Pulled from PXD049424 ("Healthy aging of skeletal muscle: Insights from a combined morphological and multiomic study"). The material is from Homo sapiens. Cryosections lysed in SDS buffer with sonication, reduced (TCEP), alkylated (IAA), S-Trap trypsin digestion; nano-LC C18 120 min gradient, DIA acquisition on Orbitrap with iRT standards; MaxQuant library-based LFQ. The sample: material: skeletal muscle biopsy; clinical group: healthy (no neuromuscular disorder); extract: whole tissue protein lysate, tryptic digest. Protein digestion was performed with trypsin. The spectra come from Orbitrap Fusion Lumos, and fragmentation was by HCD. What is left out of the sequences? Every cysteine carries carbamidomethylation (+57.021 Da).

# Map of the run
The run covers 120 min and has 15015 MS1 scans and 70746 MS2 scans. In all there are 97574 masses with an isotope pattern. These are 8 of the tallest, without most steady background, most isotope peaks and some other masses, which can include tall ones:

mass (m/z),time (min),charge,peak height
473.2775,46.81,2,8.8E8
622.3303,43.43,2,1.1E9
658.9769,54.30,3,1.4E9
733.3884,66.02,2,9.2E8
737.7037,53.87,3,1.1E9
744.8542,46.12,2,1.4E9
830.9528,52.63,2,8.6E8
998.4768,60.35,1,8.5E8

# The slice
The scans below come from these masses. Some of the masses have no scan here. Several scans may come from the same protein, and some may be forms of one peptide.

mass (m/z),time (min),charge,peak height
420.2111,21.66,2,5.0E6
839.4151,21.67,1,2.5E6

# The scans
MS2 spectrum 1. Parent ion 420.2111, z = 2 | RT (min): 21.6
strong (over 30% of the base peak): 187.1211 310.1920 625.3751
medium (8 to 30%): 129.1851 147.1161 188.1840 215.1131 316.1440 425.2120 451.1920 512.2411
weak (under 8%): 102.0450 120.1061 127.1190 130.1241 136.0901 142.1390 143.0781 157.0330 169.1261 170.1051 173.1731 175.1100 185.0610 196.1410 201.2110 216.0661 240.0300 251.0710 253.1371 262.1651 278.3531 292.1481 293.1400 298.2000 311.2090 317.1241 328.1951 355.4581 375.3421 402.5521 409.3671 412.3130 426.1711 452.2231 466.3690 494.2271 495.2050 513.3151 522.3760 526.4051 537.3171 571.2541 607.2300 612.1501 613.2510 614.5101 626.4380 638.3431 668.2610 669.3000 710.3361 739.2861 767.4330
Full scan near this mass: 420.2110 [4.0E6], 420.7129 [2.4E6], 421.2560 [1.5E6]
Assigned peaks: 512.2411 (y4); 147.1161 (y1); 425.2120 (y3); 494.2271 (y4-H2O); 328.1951 (b3); 495.2050 (y4-NH3); 293.1400 (y2-NH3)
Best hit: DVISDYK (very likely, 90%)
Protein: Nebulin (NEB, P20929)

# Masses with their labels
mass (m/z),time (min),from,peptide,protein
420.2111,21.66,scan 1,DVISDYK,NEB
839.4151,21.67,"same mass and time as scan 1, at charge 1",DVISDYK,NEB